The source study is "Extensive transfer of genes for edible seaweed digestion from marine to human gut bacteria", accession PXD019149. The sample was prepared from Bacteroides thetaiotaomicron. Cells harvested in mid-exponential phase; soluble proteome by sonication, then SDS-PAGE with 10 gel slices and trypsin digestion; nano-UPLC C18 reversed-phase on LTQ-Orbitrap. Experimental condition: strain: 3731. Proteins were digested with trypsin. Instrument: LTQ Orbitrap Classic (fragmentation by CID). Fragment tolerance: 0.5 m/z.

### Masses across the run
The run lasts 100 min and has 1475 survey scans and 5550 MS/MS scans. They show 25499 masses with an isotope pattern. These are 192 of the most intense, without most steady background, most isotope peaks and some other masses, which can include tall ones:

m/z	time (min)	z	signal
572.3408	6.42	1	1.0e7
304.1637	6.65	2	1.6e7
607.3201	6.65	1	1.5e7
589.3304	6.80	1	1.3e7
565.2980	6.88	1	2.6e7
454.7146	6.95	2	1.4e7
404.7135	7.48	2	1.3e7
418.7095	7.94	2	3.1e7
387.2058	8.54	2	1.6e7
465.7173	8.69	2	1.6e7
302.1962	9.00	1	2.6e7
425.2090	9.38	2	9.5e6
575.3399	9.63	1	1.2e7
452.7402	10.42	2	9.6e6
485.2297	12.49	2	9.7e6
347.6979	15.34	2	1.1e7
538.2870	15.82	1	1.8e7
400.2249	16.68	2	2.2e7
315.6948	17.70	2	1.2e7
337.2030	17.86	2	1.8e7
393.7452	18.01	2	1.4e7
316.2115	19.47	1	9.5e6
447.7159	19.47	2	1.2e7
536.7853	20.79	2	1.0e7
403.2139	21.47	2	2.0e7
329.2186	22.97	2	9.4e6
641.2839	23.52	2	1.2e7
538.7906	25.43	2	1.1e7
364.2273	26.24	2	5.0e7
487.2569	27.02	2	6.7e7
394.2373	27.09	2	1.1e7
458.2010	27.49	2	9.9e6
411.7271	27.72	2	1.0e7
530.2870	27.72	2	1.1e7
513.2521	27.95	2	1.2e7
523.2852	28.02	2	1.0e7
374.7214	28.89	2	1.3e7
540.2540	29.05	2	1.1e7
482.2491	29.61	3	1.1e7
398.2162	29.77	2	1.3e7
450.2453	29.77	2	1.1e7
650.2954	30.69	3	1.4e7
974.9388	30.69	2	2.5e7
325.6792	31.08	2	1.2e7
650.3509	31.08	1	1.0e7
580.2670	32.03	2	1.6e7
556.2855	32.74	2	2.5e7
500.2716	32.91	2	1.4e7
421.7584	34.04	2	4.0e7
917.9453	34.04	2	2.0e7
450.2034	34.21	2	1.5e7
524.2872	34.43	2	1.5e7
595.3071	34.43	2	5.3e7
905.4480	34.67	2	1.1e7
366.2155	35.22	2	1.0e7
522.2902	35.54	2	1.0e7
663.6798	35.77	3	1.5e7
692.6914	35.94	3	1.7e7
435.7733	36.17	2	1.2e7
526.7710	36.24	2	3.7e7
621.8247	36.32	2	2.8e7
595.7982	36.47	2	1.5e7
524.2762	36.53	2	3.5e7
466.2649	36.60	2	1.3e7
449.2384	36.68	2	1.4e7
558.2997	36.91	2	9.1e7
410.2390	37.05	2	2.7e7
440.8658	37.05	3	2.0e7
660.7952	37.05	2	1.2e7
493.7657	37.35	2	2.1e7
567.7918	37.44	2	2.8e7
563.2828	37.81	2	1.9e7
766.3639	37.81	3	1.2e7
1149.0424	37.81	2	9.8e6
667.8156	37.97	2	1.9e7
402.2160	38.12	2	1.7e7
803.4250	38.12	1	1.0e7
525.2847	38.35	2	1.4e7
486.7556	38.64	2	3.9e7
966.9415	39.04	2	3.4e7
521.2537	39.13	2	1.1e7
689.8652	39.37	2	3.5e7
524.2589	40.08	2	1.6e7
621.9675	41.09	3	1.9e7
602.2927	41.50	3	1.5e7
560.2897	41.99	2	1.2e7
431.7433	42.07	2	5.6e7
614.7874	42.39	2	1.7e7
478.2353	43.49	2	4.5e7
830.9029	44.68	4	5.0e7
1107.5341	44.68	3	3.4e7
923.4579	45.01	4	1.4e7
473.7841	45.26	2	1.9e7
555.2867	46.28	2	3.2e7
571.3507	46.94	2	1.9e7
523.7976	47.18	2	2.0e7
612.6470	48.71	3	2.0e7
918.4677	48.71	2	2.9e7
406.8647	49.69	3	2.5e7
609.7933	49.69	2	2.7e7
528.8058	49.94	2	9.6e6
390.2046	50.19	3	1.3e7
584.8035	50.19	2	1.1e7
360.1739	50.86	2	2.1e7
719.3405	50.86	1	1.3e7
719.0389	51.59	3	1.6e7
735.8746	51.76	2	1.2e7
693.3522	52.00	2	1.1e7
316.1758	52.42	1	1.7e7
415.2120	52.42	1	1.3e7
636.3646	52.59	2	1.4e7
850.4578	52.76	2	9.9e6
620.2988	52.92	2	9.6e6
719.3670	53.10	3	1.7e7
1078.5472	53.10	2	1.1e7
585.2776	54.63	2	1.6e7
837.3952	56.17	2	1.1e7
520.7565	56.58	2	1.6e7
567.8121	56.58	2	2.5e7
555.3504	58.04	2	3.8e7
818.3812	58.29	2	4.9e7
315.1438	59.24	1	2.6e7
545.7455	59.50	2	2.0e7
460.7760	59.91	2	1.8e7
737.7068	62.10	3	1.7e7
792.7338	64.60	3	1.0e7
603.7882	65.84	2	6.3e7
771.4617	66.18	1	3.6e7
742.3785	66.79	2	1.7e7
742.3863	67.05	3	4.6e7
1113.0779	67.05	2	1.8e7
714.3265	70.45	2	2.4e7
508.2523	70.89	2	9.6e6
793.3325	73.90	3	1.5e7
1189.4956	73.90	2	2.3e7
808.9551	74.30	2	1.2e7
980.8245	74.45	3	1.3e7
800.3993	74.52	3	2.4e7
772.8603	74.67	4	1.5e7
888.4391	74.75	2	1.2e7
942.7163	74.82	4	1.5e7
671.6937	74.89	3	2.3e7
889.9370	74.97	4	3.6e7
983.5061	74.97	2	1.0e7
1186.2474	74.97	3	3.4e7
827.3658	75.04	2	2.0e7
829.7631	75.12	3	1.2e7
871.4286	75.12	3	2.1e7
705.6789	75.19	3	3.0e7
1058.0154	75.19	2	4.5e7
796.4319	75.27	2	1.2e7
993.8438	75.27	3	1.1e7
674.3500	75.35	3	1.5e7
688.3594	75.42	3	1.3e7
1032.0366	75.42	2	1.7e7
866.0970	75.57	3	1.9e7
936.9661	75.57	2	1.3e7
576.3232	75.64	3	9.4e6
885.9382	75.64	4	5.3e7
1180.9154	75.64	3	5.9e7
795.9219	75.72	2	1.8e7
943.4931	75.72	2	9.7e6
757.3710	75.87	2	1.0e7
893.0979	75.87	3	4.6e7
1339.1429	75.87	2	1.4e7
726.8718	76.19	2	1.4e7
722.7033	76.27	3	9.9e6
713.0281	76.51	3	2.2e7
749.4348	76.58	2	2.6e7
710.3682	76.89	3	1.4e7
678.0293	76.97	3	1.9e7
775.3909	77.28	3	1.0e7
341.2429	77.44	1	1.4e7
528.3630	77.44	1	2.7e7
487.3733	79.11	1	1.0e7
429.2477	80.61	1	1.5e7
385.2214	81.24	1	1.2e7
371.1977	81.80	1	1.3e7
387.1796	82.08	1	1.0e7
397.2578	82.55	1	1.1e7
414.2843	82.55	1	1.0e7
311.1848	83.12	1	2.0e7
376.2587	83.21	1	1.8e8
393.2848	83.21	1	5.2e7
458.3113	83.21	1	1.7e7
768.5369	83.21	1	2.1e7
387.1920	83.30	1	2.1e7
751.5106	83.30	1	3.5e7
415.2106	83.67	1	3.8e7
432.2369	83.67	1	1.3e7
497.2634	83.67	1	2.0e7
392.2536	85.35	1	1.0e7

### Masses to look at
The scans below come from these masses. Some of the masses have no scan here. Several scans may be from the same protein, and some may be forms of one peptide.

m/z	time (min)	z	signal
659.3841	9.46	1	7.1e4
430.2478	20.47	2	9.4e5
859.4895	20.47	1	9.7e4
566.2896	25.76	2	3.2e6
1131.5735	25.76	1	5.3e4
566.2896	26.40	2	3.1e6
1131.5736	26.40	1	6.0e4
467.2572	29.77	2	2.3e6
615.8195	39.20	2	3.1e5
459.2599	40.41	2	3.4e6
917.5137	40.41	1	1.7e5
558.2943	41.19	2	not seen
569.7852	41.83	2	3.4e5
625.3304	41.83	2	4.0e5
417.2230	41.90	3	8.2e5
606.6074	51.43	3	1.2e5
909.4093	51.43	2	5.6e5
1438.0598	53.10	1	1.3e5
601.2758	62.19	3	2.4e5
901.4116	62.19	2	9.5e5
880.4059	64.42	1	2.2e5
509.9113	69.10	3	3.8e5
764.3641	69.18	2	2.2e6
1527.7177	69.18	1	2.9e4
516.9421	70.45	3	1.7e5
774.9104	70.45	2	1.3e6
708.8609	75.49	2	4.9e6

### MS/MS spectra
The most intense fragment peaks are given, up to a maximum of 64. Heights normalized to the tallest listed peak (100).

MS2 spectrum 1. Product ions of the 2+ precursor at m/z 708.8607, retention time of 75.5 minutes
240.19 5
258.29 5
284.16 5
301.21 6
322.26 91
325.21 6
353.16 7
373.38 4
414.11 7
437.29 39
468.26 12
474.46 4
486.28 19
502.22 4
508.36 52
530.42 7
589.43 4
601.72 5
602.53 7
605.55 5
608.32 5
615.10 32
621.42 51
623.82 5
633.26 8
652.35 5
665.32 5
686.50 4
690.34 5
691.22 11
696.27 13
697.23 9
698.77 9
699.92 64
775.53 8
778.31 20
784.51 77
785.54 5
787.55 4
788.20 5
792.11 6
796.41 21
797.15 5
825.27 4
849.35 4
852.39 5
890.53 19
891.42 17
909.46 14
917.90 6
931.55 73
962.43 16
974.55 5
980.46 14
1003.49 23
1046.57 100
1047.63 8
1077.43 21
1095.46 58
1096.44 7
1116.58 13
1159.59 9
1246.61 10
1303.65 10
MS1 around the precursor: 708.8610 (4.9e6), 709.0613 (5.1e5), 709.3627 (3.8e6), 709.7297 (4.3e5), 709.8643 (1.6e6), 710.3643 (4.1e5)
Interpretation: IGSIDFYLADFR
Estimated confidence: secure, 99%
Could also be: none
Protein: DUF4465 domain-containing protein (GAN59_16845, A0A6I0S6U1)
Peak labels: 240.19 (b3-H2O); 258.29 (b3); 322.26 (y2); 353.16 (b4-H2O); 437.29 (y3); 468.26 (b5-H2O); 486.28 (b5); 508.36 (y4); 615.10 (y10-H2O²⁺); 621.42 (y5); 623.82 (y10²⁺); 633.26 (b6); 652.35 (y11²⁺); 699.92 (prec-H2O²⁺); 784.51 (y6); 785.54 (y6 isotope); 796.41 (b7); 909.46 (b8); 931.55 (y7); 980.46 (b9); 1046.57 (y8); 1047.63 (y8 isotope); 1095.46 (b10); 1096.44 (b10 isotope); 1159.59 (y9); 1246.61 (y10); 1303.65 (y11)

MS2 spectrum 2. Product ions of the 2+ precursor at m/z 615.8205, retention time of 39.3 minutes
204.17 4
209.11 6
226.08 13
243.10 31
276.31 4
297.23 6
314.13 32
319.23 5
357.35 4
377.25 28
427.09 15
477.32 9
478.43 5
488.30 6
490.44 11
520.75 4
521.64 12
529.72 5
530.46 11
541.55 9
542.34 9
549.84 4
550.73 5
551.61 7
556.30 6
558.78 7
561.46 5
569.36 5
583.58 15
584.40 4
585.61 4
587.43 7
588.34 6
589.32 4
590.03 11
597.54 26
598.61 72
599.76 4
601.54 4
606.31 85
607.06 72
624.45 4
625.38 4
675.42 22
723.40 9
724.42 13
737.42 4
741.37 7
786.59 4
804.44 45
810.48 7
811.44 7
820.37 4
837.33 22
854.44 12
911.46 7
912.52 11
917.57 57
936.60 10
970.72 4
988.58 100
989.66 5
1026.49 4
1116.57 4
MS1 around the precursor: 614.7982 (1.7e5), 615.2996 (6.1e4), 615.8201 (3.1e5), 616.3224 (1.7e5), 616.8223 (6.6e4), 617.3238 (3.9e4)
Interpretation: NQALENALTEK
Estimated confidence: secure, 99%
Could also be: none
Protein: Uncharacterized protein (GAN91_03385, A0A6I0SV05)
Peak labels: 226.08 (b2-NH3); 243.10 (b2); 276.31 (y2); 297.23 (b3-NH3); 314.13 (b3); 377.25 (y3); 490.44 (y4); 556.30 (b5); 561.46 (y5); 607.06 (prec-H2O²⁺); 675.42 (y6); 723.40 (b7-H2O); 724.42 (b7-NH3); 741.37 (b7); 804.44 (y7); 854.44 (b8); 917.57 (y8); 988.58 (y9); 989.66 (y9 isotope); 1116.57 (y10)

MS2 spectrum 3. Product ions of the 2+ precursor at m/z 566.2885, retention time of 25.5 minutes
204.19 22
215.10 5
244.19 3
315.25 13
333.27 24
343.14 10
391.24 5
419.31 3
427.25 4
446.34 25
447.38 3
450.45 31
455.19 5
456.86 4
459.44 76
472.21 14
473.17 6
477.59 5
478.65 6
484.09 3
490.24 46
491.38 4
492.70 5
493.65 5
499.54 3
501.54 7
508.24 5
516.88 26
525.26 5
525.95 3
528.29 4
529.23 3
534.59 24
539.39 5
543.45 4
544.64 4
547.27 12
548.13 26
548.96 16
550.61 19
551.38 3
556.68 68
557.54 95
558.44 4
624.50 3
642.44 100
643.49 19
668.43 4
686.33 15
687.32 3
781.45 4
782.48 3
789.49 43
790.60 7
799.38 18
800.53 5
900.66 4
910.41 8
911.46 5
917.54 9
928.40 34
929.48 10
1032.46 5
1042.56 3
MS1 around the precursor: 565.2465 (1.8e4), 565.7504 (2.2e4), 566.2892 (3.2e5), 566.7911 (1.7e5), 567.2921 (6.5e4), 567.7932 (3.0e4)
Interpretation: VDQM(ox)PVLEGK
Estimated confidence: secure, 99%
Could also be: none
Protein: Translation initiation factor IF-3 (infC, Q8AAP1)
Peak labels: 204.19 (y2); 215.10 (b2); 315.25 (a3 or y3-H2O); 333.27 (y3); 343.14 (b3); 446.34 (y4); 447.38 (y4 isotope); 450.45 (y8-H2O²⁺); 459.44 (y8²⁺); 472.21 (b4-H2O); 490.24 (b4); 491.38 (b4 isotope); 516.88 (y9²⁺); 528.29 (y5-NH3); 557.54 (prec-H2O²⁺); 624.50 (y6-H2O); 642.44 (y6); 643.49 (y6 isotope); 668.43 (b6-H2O); 686.33 (b6); 687.32 (b6 isotope); 781.45 (b7-H2O); 789.49 (y7); 790.60 (y7 isotope); 799.38 (b7); 800.53 (b7 isotope); 910.41 (b8-H2O); 917.54 (y8); 928.40 (b8); 929.48 (b8 isotope); 1032.46 (y9)

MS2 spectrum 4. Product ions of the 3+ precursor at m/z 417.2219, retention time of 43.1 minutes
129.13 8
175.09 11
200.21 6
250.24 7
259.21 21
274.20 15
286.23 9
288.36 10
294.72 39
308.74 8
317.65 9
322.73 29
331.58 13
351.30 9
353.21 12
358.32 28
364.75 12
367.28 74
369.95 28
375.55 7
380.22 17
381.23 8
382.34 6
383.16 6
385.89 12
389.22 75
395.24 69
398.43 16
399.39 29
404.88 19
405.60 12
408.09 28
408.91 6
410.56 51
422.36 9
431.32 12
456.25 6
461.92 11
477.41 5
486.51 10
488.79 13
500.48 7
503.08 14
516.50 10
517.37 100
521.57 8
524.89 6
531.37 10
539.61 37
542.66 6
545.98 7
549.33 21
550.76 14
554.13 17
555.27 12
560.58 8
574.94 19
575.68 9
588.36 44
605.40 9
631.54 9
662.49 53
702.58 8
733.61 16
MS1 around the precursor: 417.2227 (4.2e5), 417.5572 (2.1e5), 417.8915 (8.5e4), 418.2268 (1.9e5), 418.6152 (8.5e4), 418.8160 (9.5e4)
Interpretation: KDGFTLAQDVR
Estimated confidence: secure, 99%
Could also be: none
Protein: DNA-binding response regulator (rprY, A0A0P0FLG5)
Peak labels: 175.09 (y1); 259.21 (y4²⁺); 274.20 (y2); 294.72 (y5²⁺); 351.30 (y6²⁺); 367.28 (b7²⁺); 389.22 (y3); 431.32 (b8²⁺ or b4-NH3); 488.79 (b9²⁺); 517.37 (y4); 549.33 (b5); 588.36 (y5); 662.49 (b6)

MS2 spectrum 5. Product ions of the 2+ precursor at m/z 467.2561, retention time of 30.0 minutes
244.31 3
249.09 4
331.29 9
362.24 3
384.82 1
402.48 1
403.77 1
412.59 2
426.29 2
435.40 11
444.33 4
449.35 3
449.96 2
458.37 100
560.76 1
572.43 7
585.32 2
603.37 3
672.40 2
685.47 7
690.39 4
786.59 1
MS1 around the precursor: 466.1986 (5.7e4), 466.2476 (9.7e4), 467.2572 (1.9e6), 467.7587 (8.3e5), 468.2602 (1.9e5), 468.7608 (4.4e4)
Interpretation: M(ox)TIQLSPK
Estimated confidence: secure, 99%
Could also be: none
Protein: Translation initiation factor IF-3 (infC, Q8AAP1)
Peak labels: 244.31 (y2); 249.09 (b2); 331.29 (y3); 362.24 (b3); 426.29 (y4-H2O); 444.33 (y4); 458.37 (prec-H2O²⁺); 572.43 (y5); 585.32 (b5-H2O); 603.37 (b5); 672.40 (b6-H2O); 685.47 (y6); 690.39 (b6)

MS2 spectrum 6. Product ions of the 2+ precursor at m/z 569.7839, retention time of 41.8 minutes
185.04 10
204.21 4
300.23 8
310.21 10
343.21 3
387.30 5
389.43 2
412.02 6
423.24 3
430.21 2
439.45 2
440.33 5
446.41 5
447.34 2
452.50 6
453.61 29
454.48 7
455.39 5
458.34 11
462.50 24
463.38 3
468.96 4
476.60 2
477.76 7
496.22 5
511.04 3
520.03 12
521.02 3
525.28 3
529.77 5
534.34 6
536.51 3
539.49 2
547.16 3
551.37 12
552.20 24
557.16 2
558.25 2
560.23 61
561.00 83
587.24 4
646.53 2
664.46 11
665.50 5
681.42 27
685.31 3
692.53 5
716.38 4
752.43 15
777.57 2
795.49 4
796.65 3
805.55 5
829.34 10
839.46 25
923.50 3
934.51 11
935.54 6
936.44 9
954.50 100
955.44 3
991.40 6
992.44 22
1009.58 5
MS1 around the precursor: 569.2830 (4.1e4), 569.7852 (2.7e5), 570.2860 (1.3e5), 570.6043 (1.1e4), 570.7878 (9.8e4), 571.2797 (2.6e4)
Interpretation: ALDSAEELYK
Estimated confidence: secure, 99%
Could also be: none
Protein: D-3-phosphoglycerate dehydrogenase (BatF92_19160, A0A679H6J0)
Peak labels: 185.04 (b2); 300.23 (b3); 310.21 (y2); 387.30 (b4); 423.24 (y3); 440.33 (b5-H2O); 458.34 (b5); 477.76 (y8²⁺); 552.20 (y4); 561.00 (prec-H2O²⁺); 587.24 (b6); 664.46 (y5-NH3); 665.50 (y5-NH3 isotope); 681.42 (y5); 716.38 (b7); 752.43 (y6); 829.34 (b8); 839.46 (y7); 936.44 (y8-H2O); 954.50 (y8); 955.44 (y8 isotope); 992.44 (b9)

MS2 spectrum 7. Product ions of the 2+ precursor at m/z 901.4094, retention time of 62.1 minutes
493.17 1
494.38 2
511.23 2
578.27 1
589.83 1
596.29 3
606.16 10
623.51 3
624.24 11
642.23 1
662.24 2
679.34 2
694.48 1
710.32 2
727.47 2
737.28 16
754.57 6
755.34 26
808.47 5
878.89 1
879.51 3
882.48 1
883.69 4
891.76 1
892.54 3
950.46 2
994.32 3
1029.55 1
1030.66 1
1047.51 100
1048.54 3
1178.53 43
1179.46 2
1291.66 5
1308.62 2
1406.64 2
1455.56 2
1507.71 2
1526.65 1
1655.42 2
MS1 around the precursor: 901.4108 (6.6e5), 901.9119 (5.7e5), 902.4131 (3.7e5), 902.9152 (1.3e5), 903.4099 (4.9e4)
Interpretation: YMTDIMPAANAEFAEK
Estimated confidence: secure, 99%
Could also be: none
Protein: D-3-phosphoglycerate dehydrogenase (BatF92_19160, A0A679H6J0)
Peak labels: 493.17 (b4-H2O); 494.38 (y4); 511.23 (b4); 596.29 (a5); 606.16 (b5-H2O or y5-NH3); 623.51 (y5); 624.24 (b5); 737.28 (b6-H2O); 754.57 (y14²⁺); 755.34 (b6); 808.47 (y7); 879.51 (y8); 892.54 (prec-H2O²⁺); 994.32 (b9); 1029.55 (y10-H2O); 1047.51 (y10); 1048.54 (y10 isotope); 1178.53 (y11); 1291.66 (y12); 1308.62 (b12); 1406.64 (y13); 1507.71 (y14); 1526.65 (b14)

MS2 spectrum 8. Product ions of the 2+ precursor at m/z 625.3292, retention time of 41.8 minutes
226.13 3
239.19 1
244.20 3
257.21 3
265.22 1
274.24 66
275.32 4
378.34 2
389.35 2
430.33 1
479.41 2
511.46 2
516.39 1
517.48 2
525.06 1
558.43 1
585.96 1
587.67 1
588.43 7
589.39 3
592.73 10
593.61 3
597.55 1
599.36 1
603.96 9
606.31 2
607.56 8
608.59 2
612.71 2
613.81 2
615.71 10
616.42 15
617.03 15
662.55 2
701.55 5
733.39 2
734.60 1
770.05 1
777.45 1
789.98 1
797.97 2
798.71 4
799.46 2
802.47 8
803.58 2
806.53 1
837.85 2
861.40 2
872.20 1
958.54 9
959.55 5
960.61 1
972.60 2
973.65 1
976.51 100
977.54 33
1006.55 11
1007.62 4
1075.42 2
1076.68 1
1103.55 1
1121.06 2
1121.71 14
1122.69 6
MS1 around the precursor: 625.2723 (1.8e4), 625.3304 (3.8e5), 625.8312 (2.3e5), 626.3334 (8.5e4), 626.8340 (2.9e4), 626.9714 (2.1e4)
The same neutral mass as scan 4, at another charge. Recurring here: scan 4's b6, y2, y4 and y5.
Interpretation: KDGFTLAQDVR
Estimated confidence: secure, 99%
Could also be: none
Protein: DNA-binding response regulator (rprY, A0A0P0FLG5)
Peak labels: 226.13 (b2-H2O); 244.20 (b2); 257.21 (y2-NH3); 274.24 (y2); 517.48 (y4); 588.43 (y5); 589.39 (y5 isotope); 616.42 (prec-H2O²⁺); 662.55 (b6); 701.55 (y6); 733.39 (b7); 802.47 (y7); 803.58 (y7 isotope); 958.54 (b9-H2O); 976.51 (b9); 977.54 (b9 isotope); 1006.55 (y9); 1007.62 (y9 isotope); 1121.71 (y10); 1122.69 (y10 isotope)

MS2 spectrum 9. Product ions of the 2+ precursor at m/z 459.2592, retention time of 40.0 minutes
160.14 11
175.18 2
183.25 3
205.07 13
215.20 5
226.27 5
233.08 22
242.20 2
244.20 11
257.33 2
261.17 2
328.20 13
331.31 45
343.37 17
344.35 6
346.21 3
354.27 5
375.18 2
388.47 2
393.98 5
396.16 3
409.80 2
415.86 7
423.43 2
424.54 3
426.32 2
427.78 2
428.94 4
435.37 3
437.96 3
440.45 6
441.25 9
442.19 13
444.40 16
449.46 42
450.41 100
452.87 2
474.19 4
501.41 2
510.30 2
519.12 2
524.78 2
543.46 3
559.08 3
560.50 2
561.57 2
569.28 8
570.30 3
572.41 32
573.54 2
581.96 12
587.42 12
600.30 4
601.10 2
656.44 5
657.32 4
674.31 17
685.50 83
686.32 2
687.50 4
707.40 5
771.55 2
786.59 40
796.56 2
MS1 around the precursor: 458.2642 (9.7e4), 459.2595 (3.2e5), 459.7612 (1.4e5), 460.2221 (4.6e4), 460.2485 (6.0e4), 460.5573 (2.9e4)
Relative to scan 5, this peptide measures about 15.99 Da lighter. Recurring here: scan 5's y2, y3, y4, y5 and y6. Moved by the same mass: scan 5's b2 to 233.08, b3 to 346.21, b5 to 587.42, b6 to 674.31.
Interpretation: MTIQLSPK
Estimated confidence: secure, 99%
Could also be: none
Protein: Translation initiation factor IF-3 (infC, Q8AAP1)
Peak labels: 205.07 (a2); 215.20 (b2-H2O); 226.27 (y2-H2O); 233.08 (b2); 244.20 (y2); 328.20 (b3-H2O); 331.31 (y3); 343.37 (y6²⁺); 346.21 (b3); 426.32 (y4-H2O); 444.40 (y4); 450.41 (prec-H2O²⁺); 569.28 (b5-H2O); 572.41 (y5); 573.54 (y5 isotope); 587.42 (b5); 656.44 (b6-H2O); 674.31 (b6); 685.50 (y6); 686.32 (y6 isotope); 786.59 (y7)

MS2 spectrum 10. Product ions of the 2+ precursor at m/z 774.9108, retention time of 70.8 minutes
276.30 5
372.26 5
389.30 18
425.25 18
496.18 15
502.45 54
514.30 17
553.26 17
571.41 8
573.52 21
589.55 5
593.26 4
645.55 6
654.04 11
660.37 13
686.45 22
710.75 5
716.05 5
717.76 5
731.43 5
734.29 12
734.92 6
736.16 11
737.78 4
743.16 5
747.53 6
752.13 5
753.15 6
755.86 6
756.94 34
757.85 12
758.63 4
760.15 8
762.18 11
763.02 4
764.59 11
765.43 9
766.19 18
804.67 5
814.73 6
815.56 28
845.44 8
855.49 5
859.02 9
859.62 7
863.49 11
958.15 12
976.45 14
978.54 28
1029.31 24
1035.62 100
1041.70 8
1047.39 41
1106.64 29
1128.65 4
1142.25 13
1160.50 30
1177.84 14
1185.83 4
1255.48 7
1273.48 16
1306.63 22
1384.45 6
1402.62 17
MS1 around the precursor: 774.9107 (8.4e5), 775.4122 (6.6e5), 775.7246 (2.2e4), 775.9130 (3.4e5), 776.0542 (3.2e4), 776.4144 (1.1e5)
Interpretation: EIEAAGYELALLEK
Estimated confidence: secure, 99%
Could also be: none
Protein: D-3-phosphoglycerate dehydrogenase (BatF92_19160, A0A679H6J0)
Peak labels: 276.30 (y2); 389.30 (y3); 425.25 (b4-H2O); 496.18 (b5-H2O); 502.45 (y4); 514.30 (b5); 553.26 (b6-H2O); 571.41 (b6); 573.52 (y5); 589.55 (y11²⁺); 654.04 (y12²⁺); 686.45 (y6); 734.29 (b7); 766.19 (prec-H2O²⁺); 815.56 (y7); 845.44 (b8-H2O); 863.49 (b8); 976.45 (b9); 978.54 (y8); 1035.62 (y9); 1047.39 (b10); 1106.64 (y10); 1160.50 (b11); 1177.84 (y11); 1273.48 (b12); 1306.63 (y12); 1402.62 (b13)

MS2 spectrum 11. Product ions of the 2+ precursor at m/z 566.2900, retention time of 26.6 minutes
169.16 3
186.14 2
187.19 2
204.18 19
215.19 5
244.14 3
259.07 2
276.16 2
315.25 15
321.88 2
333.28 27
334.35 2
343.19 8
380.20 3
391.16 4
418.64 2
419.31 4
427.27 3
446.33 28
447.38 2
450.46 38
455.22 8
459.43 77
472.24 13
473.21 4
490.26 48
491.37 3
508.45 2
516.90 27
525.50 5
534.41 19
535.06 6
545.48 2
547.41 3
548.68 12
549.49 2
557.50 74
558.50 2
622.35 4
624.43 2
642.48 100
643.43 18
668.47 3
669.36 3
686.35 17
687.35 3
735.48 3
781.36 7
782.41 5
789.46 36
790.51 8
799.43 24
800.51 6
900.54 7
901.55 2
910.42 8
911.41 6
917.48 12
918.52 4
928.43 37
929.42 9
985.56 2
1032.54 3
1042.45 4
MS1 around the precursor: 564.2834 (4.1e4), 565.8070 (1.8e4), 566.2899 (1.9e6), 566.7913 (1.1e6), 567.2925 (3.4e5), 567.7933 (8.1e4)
Same precursor as scan 3. The peaks in common include scan 3's y3, y4, y6, y7, y8, y8²⁺, y9 and y9²⁺.
Interpretation: VDQM(ox)PVLEGK
Estimated confidence: secure, 99%
Could also be: none
Protein: Translation initiation factor IF-3 (infC, Q8AAP1)
Peak labels: 186.14 (y2-H2O); 204.18 (y2); 215.19 (b2); 315.25 (a3 or y3-H2O); 333.28 (y3); 343.19 (b3); 446.33 (y4); 447.38 (y4 isotope); 450.46 (y8-H2O²⁺); 459.43 (y8²⁺); 472.24 (b4-H2O); 490.26 (b4); 491.37 (b4 isotope); 516.90 (y9²⁺); 557.50 (prec-H2O²⁺); 624.43 (y6-H2O); 642.48 (y6); 643.43 (y6 isotope); 668.47 (b6-H2O); 686.35 (b6); 687.35 (b6 isotope); 781.36 (b7-H2O); 789.46 (y7); 790.51 (y7 isotope); 799.43 (b7); 800.51 (b7 isotope); 910.42 (b8-H2O); 917.48 (y8); 918.52 (y8 isotope); 928.43 (b8); 929.42 (b8 isotope); 985.56 (b9); 1032.54 (y9)

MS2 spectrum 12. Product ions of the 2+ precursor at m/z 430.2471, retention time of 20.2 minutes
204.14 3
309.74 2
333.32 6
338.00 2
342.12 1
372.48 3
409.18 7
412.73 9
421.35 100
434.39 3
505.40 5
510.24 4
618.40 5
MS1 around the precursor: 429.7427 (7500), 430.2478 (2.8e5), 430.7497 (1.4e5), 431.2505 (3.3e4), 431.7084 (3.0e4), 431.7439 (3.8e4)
Interpretation: QILATEGK
Estimated confidence: secure, 99%
Could also be: none
Protein: DNA-binding response regulator (rprY, A0A0P0FLG5)
Peak labels: 204.14 (y2); 333.32 (y3); 421.35 (prec-H2O²⁺); 434.39 (y4); 505.40 (y5); 618.40 (y6)

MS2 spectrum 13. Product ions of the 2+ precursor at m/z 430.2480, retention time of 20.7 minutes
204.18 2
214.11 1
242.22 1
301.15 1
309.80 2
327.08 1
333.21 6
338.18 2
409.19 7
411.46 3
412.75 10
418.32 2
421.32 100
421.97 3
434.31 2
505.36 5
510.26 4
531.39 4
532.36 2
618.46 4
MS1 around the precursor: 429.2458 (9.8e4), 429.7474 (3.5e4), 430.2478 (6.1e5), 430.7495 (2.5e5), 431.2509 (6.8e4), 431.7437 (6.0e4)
The same precursor as scan 12. The peaks in common include scan 12's y2, y3, y4, y5 and y6.
Interpretation: QILATEGK
Estimated confidence: secure, 99%
Could also be: none
Protein: DNA-binding response regulator (rprY, A0A0P0FLG5)
Peak labels: 204.18 (y2); 242.22 (b2); 333.21 (y3); 421.32 (prec-H2O²⁺); 434.31 (y4); 505.36 (y5); 510.26 (b5-NH3); 618.46 (y6)

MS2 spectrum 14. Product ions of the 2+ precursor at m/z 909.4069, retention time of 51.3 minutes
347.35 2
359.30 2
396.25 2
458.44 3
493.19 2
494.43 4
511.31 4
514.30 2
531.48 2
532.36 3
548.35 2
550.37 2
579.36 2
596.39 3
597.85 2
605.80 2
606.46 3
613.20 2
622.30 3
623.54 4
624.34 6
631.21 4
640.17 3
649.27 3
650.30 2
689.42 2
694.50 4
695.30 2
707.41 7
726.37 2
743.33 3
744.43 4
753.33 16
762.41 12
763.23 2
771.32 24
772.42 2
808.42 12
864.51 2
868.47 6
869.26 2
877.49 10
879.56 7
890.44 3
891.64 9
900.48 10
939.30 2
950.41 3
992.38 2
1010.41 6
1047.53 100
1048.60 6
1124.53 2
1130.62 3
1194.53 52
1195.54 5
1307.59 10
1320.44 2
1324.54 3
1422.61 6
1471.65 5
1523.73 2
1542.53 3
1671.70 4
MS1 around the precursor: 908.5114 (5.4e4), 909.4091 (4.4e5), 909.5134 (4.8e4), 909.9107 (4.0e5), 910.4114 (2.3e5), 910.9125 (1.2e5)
Compared with scan 7, the neutral mass is about 15.99 Da heavier. The peaks in common include scan 7's b4, b5, y4, y7, y8 and y10. Moved by the same mass: scan 7's b6 to 771.32, b9 to 1010.41, b12 to 1324.54, y11 to 1194.53, y13 to 1422.61.
Interpretation: YMTDIM(ox)PAANAEFAEK
Estimated confidence: secure, 99%
Could also be: none
Protein: D-3-phosphoglycerate dehydrogenase (BatF92_19160, A0A679H6J0)
Peak labels: 396.25 (b3); 493.19 (b4-H2O); 494.43 (y4); 511.31 (b4); 596.39 (a5); 624.34 (b5); 694.50 (y6); 743.33 (a6); 753.33 (b6-H2O); 762.41 (y14²⁺); 771.32 (b6); 772.42 (b6 isotope); 808.42 (y7); 868.47 (b7); 879.56 (y8); 900.48 (prec-H2O²⁺); 939.30 (b8); 950.41 (y9); 992.38 (b9-H2O); 1010.41 (b9); 1047.53 (y10); 1048.60 (y10 isotope); 1124.53 (b10); 1194.53 (y11); 1195.54 (b11); 1307.59 (y12 or b12-NH3); 1324.54 (b12); 1422.61 (y13); 1471.65 (b13); 1523.73 (y14); 1671.70 (b15)

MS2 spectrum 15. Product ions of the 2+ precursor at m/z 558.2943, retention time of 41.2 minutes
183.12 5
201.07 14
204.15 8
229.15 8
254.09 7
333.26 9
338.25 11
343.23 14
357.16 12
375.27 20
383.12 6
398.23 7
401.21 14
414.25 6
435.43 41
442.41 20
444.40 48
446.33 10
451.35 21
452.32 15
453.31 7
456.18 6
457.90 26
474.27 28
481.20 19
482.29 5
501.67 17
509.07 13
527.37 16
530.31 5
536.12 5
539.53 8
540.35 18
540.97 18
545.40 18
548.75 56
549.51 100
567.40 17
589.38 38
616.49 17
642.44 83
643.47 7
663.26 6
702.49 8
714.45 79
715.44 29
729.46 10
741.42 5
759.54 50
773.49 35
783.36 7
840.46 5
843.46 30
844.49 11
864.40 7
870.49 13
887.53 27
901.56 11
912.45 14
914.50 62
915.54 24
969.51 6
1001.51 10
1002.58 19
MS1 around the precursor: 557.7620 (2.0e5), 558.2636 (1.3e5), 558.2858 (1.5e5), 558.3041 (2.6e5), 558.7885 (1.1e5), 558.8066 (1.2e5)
Relative to scan 3, the neutral mass is about 15.99 Da lighter. The peaks in common include that scan's b3, y2, y3, y4 and y6. Shifted by that mass: that scan's b4 to 474.27, b7 to 783.36, b8 to 912.45, y7 to 773.49, y8 to 901.56.
Interpretation: VDQMPVLEGK
Estimated confidence: probable, 90%
Could also be: none
Protein: Translation initiation factor IF-3 (infC, Q8AAP1)
Peak labels: 204.15 (y2); 333.26 (y3); 343.23 (b3); 446.33 (y4); 451.35 (y8²⁺); 456.18 (b4-H2O); 474.27 (b4); 509.07 (y9²⁺); 527.37 (y5-H2O); 545.40 (y5); 549.51 (prec-H2O²⁺); 642.44 (y6); 643.47 (y6 isotope); 773.49 (y7); 783.36 (b7); 901.56 (y8); 912.45 (b8); 969.51 (b9)

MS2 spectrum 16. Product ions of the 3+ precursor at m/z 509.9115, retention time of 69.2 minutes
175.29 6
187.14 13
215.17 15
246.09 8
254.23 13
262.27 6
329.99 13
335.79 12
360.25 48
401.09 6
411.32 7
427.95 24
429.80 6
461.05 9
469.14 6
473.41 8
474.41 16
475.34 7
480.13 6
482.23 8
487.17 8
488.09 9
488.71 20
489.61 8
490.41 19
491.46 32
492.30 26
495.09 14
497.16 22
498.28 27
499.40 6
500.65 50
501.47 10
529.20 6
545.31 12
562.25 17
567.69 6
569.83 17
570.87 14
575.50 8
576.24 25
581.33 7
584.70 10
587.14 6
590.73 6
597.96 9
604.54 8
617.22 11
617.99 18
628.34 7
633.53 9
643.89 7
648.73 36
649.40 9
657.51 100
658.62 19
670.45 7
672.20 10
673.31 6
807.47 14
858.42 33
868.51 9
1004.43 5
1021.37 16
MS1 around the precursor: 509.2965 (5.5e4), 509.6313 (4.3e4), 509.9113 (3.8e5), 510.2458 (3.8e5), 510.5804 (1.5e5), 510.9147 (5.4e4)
Interpretation: TIWIDDNYFNAR
Estimated confidence: secure, 99%
Could also be: none
Protein: DNA-binding response regulator (rprY, A0A0P0FLG5)
Peak labels: 175.29 (y1); 187.14 (a2); 215.17 (b2); 246.09 (y2); 254.23 (y4²⁺); 335.79 (y5²⁺); 360.25 (y3); 401.09 (b3); 429.80 (b7²⁺); 584.70 (b9²⁺); 657.51 (y10²⁺); 670.45 (y5); 858.42 (b7); 1004.43 (b8-NH3); 1021.37 (b8)

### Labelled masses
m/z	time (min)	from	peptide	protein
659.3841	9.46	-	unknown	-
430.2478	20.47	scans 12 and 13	QILATEGK	rprY
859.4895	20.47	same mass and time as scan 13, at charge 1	QILATEGK	rprY
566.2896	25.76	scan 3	VDQM(ox)PVLEGK	infC
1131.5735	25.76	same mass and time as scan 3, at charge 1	VDQM(ox)PVLEGK	infC
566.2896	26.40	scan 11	VDQM(ox)PVLEGK	infC
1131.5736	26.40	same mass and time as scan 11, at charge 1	VDQM(ox)PVLEGK	infC
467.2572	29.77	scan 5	M(ox)TIQLSPK	infC
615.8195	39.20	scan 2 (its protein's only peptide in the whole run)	NQALENALTEK	Uncharacterized protein (A0A6I0SV05) (rests on one peptide)
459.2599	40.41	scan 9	MTIQLSPK	infC
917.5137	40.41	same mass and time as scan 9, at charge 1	MTIQLSPK	infC
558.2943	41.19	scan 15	VDQMPVLEGK	infC
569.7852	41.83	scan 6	ALDSAEELYK	D-3-phosphoglycerate dehydrogenase (A0A679H6J0)
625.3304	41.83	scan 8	KDGFTLAQDVR	rprY
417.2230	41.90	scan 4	KDGFTLAQDVR	rprY
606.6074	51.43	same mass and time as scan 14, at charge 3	YMTDIM(ox)PAANAEFAEK	D-3-phosphoglycerate dehydrogenase (A0A679H6J0)
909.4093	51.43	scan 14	YMTDIM(ox)PAANAEFAEK	D-3-phosphoglycerate dehydrogenase (A0A679H6J0)
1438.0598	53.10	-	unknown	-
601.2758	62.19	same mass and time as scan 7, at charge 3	YMTDIMPAANAEFAEK	D-3-phosphoglycerate dehydrogenase (A0A679H6J0)
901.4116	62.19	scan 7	YMTDIMPAANAEFAEK	D-3-phosphoglycerate dehydrogenase (A0A679H6J0)
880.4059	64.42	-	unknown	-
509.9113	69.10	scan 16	TIWIDDNYFNAR	rprY
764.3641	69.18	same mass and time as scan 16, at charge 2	TIWIDDNYFNAR	rprY
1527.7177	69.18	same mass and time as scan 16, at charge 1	TIWIDDNYFNAR	rprY
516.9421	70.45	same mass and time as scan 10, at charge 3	EIEAAGYELALLEK	D-3-phosphoglycerate dehydrogenase (A0A679H6J0)
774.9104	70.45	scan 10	EIEAAGYELALLEK	D-3-phosphoglycerate dehydrogenase (A0A679H6J0)
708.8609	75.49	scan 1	IGSIDFYLADFR	DUF4465 domain-containing protein (A0A6I0S6U1)

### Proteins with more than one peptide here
- Scans 3, 5, 9, 11 and 15: 2 peptides of Translation initiation factor IF-3 (infC, Q8AAP1). These scans cover residues 154-163 and 165-172 of its 185 residues.
- Scans 4, 8, 12, 13 and 16: 3 peptides of DNA-binding response regulator (rprY, A0A0P0FLG5). These scans cover residues 61-71, 146-153 and 184-195 of its 233 residues.
- Scans 6, 7, 10 and 14: 3 peptides of D-3-phosphoglycerate dehydrogenase (BatF92_19160, A0A679H6J0). These scans cover residues 22-35, 177-186 and 245-260 of its 306 residues.